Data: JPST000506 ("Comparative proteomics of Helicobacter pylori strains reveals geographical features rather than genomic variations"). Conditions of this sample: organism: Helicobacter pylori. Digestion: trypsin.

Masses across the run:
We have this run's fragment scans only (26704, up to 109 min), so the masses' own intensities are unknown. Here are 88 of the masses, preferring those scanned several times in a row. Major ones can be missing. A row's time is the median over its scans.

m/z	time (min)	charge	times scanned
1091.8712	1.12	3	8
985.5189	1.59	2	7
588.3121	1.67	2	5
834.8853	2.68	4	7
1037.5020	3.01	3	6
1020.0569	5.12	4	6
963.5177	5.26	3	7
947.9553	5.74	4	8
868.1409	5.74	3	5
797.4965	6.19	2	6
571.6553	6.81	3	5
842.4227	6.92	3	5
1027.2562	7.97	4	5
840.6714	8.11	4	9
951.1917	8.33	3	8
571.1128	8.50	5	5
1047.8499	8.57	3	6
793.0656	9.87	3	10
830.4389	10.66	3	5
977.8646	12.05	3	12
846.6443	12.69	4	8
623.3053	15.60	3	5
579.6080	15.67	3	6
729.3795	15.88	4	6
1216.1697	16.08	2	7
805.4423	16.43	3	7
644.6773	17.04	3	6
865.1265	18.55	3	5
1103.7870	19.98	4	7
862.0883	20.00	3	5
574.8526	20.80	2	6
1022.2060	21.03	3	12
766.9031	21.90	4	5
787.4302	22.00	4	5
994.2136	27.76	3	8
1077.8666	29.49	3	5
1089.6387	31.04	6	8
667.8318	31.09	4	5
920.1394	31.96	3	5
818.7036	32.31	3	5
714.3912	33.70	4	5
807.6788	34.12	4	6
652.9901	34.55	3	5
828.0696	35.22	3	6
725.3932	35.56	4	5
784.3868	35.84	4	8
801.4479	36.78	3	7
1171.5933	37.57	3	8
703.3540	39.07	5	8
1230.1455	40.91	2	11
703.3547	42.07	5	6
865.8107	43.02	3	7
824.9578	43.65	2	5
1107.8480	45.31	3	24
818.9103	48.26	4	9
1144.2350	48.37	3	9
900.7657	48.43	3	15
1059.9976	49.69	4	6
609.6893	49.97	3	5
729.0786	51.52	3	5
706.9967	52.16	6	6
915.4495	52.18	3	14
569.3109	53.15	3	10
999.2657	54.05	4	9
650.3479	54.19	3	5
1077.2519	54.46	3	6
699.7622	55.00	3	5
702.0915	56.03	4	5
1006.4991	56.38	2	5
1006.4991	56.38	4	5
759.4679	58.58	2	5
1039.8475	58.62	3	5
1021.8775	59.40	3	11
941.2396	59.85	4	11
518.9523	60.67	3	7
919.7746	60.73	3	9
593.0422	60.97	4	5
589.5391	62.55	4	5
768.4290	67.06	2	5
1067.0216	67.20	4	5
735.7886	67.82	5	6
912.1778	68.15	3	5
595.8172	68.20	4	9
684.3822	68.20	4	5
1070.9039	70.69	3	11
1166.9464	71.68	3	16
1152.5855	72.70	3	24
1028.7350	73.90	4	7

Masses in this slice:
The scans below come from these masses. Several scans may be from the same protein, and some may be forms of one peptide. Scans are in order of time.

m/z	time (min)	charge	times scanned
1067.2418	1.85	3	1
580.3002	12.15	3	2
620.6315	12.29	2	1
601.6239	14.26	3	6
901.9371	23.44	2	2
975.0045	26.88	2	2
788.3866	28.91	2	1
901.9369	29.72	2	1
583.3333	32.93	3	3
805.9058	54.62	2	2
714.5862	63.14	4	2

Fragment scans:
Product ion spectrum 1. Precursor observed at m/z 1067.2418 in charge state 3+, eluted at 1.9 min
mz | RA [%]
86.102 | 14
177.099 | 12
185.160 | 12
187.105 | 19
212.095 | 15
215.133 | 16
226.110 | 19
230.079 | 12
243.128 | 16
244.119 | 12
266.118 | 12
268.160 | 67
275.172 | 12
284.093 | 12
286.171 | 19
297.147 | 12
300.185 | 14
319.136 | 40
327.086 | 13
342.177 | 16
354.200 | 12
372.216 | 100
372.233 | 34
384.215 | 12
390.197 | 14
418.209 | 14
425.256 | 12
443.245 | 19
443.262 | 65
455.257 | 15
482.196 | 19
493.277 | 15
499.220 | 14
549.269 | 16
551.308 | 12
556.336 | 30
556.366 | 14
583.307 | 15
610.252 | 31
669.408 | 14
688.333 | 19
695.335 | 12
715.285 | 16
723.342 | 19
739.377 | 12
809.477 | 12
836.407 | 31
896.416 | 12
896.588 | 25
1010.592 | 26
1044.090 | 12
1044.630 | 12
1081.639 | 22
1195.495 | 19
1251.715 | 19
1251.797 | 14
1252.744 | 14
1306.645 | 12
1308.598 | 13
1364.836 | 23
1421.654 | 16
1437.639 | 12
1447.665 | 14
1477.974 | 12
Peptide: VSVLENDNEISQEHQIIGLANNLLIAPGAK
Confidence in the match: good
Alternative assignments: n/a
Matched peaks: 443.26 y5; 556.34 y6; 1010.59 y10; 1364.84 y14; 1081.64 y11; 286.17 b3; 187.11 b2; 739.38 b7-H2O; 1044.09 y20²⁺; 275.17 y3

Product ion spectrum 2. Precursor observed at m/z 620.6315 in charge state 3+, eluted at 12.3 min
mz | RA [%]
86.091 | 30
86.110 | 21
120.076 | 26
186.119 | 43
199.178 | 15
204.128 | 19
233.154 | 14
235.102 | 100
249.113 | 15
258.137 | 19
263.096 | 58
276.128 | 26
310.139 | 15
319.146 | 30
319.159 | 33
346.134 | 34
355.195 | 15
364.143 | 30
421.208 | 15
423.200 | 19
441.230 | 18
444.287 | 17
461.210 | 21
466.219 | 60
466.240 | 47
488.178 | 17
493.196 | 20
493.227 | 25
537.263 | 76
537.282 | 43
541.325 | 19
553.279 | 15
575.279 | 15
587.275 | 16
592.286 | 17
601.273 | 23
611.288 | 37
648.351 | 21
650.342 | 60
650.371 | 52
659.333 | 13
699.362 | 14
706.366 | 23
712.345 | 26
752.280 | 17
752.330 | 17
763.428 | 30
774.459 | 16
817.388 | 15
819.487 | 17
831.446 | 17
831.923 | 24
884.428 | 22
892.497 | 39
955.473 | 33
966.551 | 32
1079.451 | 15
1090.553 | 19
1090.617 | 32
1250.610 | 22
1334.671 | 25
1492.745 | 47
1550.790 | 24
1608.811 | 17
Peptide: DFTFVC(cam)PTEIIAFDK(cam)
Confidence in the match: speculative
Alternative assignments: DFTFVC(cam)PTEIIAFD(cam)K, speculative
Matched peaks (best match): 235.10 a2; 537.26 y4; 466.22 y3; 650.34 y5; 263.10 b2; 537.28 y9-NH3²⁺; 346.13 b3-H2O; 319.16 y2; 763.43 y6; 364.14 b3; 1250.61 y10; 493.20 b4-H2O; 1090.55 y9; 441.23 int PTEI; 488.18 int C(cam)PTE; 1079.45 b9-H2O

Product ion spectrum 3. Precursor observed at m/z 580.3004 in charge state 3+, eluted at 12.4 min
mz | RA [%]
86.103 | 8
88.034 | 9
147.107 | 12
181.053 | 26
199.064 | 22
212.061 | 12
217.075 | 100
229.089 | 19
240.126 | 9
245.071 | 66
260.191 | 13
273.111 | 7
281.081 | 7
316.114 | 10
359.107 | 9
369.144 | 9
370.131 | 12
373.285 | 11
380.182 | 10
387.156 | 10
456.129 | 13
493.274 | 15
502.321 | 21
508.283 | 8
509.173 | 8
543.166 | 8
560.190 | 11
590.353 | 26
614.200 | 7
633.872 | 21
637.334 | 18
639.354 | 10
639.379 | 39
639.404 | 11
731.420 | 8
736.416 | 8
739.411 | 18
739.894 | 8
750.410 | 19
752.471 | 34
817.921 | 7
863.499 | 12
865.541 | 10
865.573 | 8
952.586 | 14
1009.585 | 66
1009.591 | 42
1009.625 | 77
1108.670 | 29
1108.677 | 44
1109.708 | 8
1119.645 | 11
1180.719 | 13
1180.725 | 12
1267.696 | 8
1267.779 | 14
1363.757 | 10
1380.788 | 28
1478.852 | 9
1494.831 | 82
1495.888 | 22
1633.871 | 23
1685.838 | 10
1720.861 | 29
Peptide: DENNSAVGSLLHELLK
Confidence in the match: tentative
Alternative assignments: DENNSAVGSLIHELLK, tentative
Matched peaks (best match): 1494.83 y14; 1009.59 y9; 639.38 y5; 752.47 y6; 1108.67 y10; 1380.79 y13; 590.35 y11²⁺; 633.87 y12²⁺; 502.32 y4; 739.41 y14-NH3²⁺; 493.27 int LLHE; 952.59 y8; 456.13 b4-NH3; 560.19 b5; 373.29 y3; 865.54 y7; 1363.76 y13-NH3; 543.17 b5-NH3; 614.20 b6-NH3

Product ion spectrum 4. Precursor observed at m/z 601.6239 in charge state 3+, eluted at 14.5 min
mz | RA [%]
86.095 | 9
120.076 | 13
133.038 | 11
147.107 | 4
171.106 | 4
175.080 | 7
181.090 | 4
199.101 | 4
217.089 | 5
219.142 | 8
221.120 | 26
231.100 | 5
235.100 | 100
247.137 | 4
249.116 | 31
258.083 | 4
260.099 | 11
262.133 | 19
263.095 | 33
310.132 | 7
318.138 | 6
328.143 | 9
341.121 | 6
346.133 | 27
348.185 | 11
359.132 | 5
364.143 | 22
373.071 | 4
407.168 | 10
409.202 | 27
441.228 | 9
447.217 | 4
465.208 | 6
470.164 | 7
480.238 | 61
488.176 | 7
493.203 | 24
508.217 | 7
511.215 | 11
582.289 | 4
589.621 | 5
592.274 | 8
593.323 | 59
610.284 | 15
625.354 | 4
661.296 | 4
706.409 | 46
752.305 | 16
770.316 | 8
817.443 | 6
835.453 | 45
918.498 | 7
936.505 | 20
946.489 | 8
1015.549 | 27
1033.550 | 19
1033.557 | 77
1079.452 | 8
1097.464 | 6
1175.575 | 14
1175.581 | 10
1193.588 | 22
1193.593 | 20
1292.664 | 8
Peptide: DFTFVC(cam)PTEIIAFDK
Confidence in the match: firm
Alternative assignments: n/a
Matched peaks: 1033.56 y9; 480.24 y4; 593.32 y5; 706.41 y6; 835.45 y7; 1015.55 y9-H2O; 409.20 y3; 493.20 b4-H2O; 1193.59 y10; 936.51 y8; 752.31 b6-H2O; 610.28 b5; 1175.58 y10-H2O; 511.22 b4; 86.10 L/I immonium; 1292.66 y11; 770.32 b6; 1079.45 b9-H2O; 592.27 b5-H2O; 508.22 int TFVC(cam); 488.18 int C(cam)PTE; 918.50 y8-H2O; 1097.46 b9; 817.44 y7-H2O; 625.35 int PTEIIA; 582.29 a5

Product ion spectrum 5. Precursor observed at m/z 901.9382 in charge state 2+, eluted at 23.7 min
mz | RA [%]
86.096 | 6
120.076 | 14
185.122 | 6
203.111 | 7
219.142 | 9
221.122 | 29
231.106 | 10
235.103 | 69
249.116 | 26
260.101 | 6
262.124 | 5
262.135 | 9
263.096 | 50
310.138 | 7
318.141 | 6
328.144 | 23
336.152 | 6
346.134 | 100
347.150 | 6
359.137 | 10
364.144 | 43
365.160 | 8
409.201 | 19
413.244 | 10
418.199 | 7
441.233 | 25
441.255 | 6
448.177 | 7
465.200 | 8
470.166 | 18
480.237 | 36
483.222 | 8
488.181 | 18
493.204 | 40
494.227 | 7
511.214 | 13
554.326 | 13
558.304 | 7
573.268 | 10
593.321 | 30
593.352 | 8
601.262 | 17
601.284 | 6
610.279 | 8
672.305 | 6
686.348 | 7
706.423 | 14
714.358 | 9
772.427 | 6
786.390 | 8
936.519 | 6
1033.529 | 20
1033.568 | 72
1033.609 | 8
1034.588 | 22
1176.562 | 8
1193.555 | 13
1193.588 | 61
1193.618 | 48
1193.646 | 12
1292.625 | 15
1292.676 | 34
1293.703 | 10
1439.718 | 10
The same neutral mass as scan 4, in a different charge state, but 9 min later. The peaks in common include that scan's y3, y4, y5, y6, y8, y9, y10 and y11.
Peptide: DFTFVC(cam)PTEIIAFDK
Confidence in the match: firm
Alternative assignments: n/a
Matched peaks: 346.13 b3-H2O; 1033.57 y9; 235.10 a2; 1193.59 y10; 263.10 b2; 364.14 b3; 493.20 b4-H2O; 480.24 y4; 1292.68 y11; 593.32 y5; 441.23 int PTEI; 409.20 y3; 706.42 y6; 511.21 b4; 1439.72 y12; 359.14 int C(cam)PT; 262.14 y2; 1176.56 y10-NH3; 610.28 b5; 483.22 a4; 936.52 y8; 86.10 L/I immonium; 260.10 int VC(cam); 336.15 a3

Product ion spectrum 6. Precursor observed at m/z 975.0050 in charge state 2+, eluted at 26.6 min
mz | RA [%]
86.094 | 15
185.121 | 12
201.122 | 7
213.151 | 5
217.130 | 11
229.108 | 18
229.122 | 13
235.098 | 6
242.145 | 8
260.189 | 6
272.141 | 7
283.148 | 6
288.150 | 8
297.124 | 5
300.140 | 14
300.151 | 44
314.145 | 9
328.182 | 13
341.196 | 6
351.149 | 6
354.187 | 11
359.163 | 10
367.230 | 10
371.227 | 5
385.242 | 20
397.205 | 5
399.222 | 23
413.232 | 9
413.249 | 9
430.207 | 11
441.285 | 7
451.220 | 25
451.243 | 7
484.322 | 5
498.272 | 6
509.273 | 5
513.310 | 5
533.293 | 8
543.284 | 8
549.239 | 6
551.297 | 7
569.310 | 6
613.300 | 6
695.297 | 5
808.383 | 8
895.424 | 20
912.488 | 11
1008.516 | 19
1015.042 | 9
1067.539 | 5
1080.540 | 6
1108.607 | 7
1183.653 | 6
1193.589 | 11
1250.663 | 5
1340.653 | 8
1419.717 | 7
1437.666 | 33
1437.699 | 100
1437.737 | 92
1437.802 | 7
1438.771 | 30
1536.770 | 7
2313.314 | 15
Peptide: IDAIVPFNALSLEDFER
Confidence in the match: firm
Alternative assignments: n/a
Matched peaks: 1437.70 y12; 300.15 b3; 399.22 int DAIV; 895.42 y7; 385.24 a4; 1008.52 y8; 86.09 L/I immonium; 229.12 b2; 1193.59 y10; 430.21 int PFNA; 413.23 b4; 1340.65 y11; 808.38 y6; 1536.77 y13; 201.12 a2; 1419.72 y12-H2O; 549.24 y4-NH3; 695.30 y5

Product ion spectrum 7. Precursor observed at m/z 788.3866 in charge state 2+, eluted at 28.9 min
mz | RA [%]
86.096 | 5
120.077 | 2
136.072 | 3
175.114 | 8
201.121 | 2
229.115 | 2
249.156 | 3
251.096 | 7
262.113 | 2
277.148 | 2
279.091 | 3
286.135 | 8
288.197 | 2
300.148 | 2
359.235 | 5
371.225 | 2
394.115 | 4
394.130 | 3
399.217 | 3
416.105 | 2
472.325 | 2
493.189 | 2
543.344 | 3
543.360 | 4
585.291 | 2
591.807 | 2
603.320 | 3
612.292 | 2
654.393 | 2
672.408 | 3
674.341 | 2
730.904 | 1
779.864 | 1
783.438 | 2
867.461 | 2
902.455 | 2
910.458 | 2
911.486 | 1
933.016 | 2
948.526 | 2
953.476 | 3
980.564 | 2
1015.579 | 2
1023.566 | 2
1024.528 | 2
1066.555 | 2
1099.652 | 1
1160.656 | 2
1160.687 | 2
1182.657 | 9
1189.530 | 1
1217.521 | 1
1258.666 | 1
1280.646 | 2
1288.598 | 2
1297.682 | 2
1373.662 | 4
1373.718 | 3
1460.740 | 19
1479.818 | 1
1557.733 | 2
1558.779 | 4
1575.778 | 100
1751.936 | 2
Peptide: DYDVLFEEAIALR plus a sodium ion in place of a proton (+21.982 Da), site not determined
Confidence in the match: good
Alternative assignments: n/a
Matched peaks: 1460.74 y12; 359.24 y3; 86.10 L/I immonium; 543.36 y5; 672.41 y6; 416.11 b3; 1280.65 y11-NH3; 783.44 y7-H2O; 1297.68 y11; 472.33 y4; 948.53 y8; 1160.66 y10; 654.39 y6-H2O; 1217.52 b10; 779.86 precursor-NH3²⁺

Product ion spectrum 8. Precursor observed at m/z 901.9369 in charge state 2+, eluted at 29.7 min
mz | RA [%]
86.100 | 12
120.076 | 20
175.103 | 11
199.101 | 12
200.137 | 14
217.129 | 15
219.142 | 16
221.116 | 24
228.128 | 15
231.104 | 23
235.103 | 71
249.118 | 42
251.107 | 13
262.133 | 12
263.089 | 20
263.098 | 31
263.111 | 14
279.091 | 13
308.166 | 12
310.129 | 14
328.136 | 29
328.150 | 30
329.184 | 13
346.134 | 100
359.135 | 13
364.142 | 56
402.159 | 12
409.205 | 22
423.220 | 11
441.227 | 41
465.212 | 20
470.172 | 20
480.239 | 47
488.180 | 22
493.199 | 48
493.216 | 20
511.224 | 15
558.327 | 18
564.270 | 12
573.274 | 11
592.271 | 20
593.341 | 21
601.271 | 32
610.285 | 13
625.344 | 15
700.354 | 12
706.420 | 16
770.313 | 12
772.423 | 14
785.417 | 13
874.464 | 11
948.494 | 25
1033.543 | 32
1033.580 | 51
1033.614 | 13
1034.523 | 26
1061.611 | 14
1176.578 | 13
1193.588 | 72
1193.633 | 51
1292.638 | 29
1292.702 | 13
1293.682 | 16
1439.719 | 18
Same precursor as scan 5, but 6 min later. The peaks in common include scan 5's b4, b5, y2, y3, y4, y6, y10 and y12.
Peptide: DFTFVC(cam)PTEIIAFDK
Confidence in the match: firm
Alternative assignments: n/a
Matched peaks: 346.13 b3-H2O; 1193.59 y10; 235.10 a2; 364.14 b3; 480.24 y4; 1033.54 y9; 263.10 b2; 328.15 int PTE; 1292.64 y11; 488.18 int C(cam)PTE; 409.21 y3; 593.34 y5; 592.27 b5-H2O; 493.22 b4-H2O; 1439.72 y12; 706.42 y6; 511.22 b4; 610.29 b5; 359.14 int C(cam)PT; 1176.58 y10-NH3; 770.31 b6; 262.13 y2

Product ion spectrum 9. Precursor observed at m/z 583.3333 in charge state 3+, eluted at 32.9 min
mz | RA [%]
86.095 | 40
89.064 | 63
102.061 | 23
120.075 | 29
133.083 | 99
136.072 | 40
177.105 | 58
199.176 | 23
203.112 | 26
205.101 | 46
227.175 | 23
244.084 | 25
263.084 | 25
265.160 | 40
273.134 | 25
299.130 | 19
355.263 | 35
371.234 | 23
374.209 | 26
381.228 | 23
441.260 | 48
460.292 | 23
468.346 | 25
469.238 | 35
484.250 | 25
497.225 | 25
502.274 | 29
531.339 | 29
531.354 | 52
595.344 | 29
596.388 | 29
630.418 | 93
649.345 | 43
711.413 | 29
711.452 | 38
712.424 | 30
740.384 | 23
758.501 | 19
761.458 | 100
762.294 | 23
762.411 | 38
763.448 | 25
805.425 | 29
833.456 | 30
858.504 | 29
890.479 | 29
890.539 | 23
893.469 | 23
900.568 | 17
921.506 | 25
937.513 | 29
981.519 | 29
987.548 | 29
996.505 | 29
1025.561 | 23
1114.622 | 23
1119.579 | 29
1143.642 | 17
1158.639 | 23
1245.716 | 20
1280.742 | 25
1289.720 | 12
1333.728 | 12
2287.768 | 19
Peptide: KLLLQDFEMVALSLK
Confidence in the match: good
Alternative assignments: n/a
Matched peaks: 761.46 y7; 630.42 y6; 531.35 y5; 86.10 L/I immonium; 711.45 b6; 858.50 b7; 987.55 b8; 468.35 b4; 381.23 y7²⁺

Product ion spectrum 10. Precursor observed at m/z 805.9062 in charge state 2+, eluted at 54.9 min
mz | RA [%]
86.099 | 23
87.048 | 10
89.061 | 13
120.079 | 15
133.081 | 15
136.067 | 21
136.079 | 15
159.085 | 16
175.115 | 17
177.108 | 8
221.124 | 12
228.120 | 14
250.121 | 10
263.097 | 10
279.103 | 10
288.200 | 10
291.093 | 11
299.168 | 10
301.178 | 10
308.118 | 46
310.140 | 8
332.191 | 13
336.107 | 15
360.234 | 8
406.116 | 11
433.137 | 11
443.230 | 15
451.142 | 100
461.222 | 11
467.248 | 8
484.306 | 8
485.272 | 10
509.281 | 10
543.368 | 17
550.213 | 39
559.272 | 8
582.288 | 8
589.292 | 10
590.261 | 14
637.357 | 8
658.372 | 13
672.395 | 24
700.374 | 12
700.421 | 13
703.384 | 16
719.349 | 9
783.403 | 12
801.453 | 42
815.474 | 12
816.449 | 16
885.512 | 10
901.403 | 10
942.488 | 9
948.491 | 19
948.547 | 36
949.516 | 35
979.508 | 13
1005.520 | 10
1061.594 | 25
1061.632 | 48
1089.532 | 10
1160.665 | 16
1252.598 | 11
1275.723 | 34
Peptide: DYD(cam)VLFEEAIALR
Confidence in the match: tentative
Alternative assignments: (cam)-DYDVLFEEAIALR, speculative; D(cam)YDVLFEEAIALR, speculative
Matched peaks (best match): 451.14 b3; 801.45 y7; 550.21 b4; 1061.59 y9; 672.40 y6; 543.37 y5; 1160.67 y10; 120.08 F immonium; 433.14 b3-H2O; 1252.60 b10; 288.20 y2; 279.10 b2

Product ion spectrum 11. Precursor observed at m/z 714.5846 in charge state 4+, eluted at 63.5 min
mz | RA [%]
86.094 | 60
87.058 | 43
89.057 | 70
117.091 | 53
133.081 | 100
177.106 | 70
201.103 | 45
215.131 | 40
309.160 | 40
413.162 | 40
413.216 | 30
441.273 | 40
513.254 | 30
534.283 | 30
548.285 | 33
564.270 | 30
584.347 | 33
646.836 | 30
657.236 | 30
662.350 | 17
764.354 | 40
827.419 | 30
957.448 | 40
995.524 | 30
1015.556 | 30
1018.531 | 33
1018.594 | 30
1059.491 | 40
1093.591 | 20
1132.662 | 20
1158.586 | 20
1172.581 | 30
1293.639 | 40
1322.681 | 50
Peptide: unassigned

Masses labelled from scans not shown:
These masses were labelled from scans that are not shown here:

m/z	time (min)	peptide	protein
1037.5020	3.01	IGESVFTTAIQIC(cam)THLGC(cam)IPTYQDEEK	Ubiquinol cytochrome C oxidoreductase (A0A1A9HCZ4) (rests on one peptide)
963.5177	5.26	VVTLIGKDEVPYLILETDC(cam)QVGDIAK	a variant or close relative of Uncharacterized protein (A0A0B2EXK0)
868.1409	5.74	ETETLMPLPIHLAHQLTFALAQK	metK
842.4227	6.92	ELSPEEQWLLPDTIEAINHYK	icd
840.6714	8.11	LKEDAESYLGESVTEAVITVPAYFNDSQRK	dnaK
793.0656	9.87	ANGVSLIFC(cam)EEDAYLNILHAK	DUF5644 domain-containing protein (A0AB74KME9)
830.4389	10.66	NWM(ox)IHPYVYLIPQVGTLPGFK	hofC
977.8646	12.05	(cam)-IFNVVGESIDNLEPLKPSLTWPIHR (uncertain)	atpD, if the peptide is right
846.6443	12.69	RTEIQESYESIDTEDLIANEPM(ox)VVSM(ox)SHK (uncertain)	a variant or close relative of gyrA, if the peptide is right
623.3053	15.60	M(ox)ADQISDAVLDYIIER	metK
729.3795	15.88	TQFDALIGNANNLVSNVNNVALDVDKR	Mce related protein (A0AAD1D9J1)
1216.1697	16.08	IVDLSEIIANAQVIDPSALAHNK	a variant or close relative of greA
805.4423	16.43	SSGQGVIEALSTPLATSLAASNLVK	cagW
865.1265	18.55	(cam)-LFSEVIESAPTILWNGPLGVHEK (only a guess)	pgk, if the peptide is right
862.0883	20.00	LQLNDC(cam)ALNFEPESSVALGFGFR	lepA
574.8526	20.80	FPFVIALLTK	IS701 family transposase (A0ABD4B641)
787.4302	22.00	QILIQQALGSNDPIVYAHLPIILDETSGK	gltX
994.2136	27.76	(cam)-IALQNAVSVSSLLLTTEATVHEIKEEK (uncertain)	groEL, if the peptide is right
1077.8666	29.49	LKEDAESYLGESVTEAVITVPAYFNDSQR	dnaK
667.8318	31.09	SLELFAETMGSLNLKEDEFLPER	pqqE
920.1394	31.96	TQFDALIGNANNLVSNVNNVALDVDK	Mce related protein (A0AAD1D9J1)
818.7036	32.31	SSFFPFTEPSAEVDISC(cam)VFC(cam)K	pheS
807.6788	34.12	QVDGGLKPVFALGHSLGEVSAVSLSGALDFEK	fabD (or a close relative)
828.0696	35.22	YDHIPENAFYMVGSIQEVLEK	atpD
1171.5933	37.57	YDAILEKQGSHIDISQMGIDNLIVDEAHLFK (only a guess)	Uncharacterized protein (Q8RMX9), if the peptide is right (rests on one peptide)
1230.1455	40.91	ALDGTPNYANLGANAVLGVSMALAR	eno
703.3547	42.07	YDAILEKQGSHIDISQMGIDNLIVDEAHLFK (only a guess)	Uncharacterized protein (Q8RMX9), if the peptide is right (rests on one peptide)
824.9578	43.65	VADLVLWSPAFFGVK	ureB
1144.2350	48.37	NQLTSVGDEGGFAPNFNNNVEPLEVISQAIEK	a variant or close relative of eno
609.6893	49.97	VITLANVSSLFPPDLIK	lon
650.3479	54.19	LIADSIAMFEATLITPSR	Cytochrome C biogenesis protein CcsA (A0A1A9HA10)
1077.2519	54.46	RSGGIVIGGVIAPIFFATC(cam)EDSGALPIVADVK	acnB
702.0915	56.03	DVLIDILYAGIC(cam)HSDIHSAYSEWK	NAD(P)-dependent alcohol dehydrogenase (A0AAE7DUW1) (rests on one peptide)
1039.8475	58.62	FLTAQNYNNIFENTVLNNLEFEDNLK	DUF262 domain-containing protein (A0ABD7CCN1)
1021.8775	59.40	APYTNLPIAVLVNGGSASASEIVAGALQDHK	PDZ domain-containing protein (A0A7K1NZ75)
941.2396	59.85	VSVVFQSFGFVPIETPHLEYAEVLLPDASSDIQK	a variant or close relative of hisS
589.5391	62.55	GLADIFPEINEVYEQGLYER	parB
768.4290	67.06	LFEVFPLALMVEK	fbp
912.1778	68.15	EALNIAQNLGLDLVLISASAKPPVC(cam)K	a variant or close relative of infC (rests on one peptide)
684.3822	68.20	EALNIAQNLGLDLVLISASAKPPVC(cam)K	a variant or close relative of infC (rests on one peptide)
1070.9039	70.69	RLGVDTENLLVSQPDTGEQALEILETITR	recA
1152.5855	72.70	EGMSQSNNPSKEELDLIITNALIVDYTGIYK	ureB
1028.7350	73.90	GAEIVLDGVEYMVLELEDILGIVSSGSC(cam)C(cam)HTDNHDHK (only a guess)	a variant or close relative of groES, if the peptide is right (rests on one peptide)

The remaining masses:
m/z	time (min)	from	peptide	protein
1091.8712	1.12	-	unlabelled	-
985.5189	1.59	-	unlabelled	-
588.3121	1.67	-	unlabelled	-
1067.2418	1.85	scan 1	VSVLENDNEISQEHQIIGLANNLLIAPGAK	murB
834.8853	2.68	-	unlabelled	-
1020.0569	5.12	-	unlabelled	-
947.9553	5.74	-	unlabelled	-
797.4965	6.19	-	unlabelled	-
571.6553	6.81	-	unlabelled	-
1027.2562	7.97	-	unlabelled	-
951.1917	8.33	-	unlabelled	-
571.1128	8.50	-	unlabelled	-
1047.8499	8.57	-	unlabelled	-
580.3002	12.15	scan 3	DENNSAVGSLLHELLK (I or L uncertain)	a variant or close relative of Exonuclease (A0ABD7CBT4)
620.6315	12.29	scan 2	DFTFVC(cam)PTEIIAFDK(cam) (only a guess)	ahpC, if the peptide is right
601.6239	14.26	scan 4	DFTFVC(cam)PTEIIAFDK	ahpC
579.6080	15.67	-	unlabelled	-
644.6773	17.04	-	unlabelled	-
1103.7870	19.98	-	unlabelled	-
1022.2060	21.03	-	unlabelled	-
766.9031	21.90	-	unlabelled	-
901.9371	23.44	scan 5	DFTFVC(cam)PTEIIAFDK	ahpC
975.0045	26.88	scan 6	IDAIVPFNALSLEDFER	Chaperone protein ClpB (A0A1A9H704)
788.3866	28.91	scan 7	DYDVLFEEAIALR with a sodium ion in place of a proton (+21.982 Da) (unlocalised)	ahpC
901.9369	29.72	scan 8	DFTFVC(cam)PTEIIAFDK	ahpC
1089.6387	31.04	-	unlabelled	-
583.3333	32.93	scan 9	KLLLQDFEMVALSLK	serS
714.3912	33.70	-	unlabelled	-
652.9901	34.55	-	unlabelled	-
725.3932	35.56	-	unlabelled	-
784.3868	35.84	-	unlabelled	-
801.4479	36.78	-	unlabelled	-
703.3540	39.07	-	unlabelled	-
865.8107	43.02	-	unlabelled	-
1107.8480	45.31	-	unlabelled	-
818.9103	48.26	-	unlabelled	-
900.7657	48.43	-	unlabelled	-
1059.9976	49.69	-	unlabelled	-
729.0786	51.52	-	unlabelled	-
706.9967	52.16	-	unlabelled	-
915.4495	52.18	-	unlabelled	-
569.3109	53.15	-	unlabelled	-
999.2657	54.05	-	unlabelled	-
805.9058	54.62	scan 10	DYD(cam)VLFEEAIALR (only a guess)	ahpC, if the peptide is right
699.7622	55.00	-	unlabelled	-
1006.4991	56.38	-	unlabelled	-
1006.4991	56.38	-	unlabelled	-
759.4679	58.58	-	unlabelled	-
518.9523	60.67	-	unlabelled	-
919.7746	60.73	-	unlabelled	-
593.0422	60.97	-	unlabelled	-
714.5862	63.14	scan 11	unlabelled	-
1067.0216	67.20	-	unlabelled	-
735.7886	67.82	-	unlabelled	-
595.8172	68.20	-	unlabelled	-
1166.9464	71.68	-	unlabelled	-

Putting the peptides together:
- Scans 4, 5, 7 and 8: 2 peptides of Alkyl hydroperoxide reductase C (ahpC, P21762). These scans cover residues 44-58 and 112-124 of its 198 residues. Scans 2 and 10 may belong here too.